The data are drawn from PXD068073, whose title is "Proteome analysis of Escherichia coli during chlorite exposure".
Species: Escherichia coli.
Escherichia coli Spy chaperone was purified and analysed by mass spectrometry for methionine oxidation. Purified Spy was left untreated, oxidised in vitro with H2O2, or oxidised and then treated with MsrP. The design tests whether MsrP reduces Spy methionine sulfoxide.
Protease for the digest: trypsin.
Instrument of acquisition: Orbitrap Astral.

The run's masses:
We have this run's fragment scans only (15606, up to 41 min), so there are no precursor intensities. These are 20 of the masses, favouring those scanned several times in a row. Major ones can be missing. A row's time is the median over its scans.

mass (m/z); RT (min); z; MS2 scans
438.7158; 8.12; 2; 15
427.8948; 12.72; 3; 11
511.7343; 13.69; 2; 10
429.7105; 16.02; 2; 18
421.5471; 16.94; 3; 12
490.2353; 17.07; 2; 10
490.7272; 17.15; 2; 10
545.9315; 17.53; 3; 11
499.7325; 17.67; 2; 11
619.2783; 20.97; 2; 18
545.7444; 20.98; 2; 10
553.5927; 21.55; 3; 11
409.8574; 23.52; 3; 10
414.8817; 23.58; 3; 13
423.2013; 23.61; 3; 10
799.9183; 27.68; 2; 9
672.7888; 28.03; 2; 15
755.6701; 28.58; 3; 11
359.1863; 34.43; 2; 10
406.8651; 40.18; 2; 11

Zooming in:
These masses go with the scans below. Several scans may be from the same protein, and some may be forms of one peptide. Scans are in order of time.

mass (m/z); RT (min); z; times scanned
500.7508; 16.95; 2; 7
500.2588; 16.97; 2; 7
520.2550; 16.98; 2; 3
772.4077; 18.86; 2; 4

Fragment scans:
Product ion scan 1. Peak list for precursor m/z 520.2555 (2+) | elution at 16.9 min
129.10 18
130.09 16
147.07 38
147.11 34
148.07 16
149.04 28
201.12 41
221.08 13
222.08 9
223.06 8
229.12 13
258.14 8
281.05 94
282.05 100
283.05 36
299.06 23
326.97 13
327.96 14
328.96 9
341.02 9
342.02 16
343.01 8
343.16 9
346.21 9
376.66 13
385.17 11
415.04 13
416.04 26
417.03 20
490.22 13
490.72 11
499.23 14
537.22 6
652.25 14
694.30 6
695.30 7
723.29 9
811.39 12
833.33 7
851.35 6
Assignment: DLNLTDAQK plus a sodium ion in place of a proton (+21.982 Da), site not determined (0.90)
Protein: Periplasmic chaperone Spy (spy, P77754)
Labelled peaks:
  147.11 y1
  346.21 y3
  811.39 y7
  229.12 b2
  343.16 b3
  694.30 b6
  129.10 y1-H2O
  130.09 y1-NH3
  258.14 y2-NH3
  201.12 a2

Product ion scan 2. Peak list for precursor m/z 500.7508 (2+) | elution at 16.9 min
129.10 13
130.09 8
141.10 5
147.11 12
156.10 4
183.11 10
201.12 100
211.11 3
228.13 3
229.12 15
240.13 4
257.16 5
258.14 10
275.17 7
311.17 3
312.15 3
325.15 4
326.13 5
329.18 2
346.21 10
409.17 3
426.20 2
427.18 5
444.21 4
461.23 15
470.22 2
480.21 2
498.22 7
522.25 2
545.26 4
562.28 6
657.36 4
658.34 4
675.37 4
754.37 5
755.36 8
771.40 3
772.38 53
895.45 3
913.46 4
Against scan 1, this peptide measures about 39.01 Da lighter. Recurring here: that scan's b2, y1 and y3. Shifted by that mass: that scan's y7 to 772.38.
Assignment: DLN[Ammonia-loss]LTDAQK (0.90)
Protein: Periplasmic chaperone Spy (spy, P77754)
Labelled peaks:
  147.11 y1
  275.17 y2
  346.21 y3
  461.23 y4
  562.28 y5
  675.37 y6
  772.38 y7
  229.12 b2
  326.13 b3
  129.10 y1-H2O
  130.09 y1-NH3
  257.16 y2-H2O
  258.14 y2-NH3
  329.18 y3-NH3
  444.21 y4-NH3
  545.26 y5-NH3
  657.36 y6-H2O
  658.34 y6-NH3
  754.37 y7-H2O
  755.36 y7-NH3
  211.11 b2-H2O
  522.25 b5-H2O
  201.12 a2
  312.15 int. N[Ammonia-loss]LT
  427.18 int. N[Ammonia-loss]LTD

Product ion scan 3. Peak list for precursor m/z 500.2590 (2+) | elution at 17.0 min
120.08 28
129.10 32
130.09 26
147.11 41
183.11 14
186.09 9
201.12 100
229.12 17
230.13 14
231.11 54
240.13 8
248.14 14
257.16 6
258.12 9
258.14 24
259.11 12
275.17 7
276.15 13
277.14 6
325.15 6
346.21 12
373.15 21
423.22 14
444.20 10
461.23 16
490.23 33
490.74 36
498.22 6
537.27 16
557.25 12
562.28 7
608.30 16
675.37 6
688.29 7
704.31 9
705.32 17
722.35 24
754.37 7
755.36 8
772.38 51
Assignment: no peptide assigned

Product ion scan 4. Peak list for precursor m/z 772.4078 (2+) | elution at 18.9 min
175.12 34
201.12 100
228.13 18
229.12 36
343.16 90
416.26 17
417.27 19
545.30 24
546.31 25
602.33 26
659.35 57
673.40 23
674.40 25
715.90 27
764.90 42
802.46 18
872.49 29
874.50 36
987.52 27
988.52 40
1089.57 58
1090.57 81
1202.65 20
Assignment: DLNLTDAQKQ[Deamidated]QIR (0.85); else DLNLTDAQKQQ[Deamidated]IR (0.10)
Protein: Periplasmic chaperone Spy (spy, P77754)
Labelled peaks (first sequence):
  175.12 y1
  416.26 y3
  545.30 y4
  673.40 y5
  872.49 y7
  987.52 y8
  229.12 b2
  343.16 b3
  201.12 a2
  228.13 int. LN

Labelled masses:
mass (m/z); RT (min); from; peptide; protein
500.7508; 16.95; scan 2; DLN[Ammonia-loss]LTDAQK; spy
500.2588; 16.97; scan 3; unknown; -
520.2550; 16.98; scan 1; DLNLTDAQK plus a sodium ion in place of a proton (+21.982 Da), site not determined; spy
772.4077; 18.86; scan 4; DLNLTDAQKQ[Deamidated]QIR (site uncertain); spy

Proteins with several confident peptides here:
- Scans 1, 2 and 4: 2 peptides of Periplasmic chaperone Spy (spy, P77754). These scans cover residues 54-66 of its 161 residues.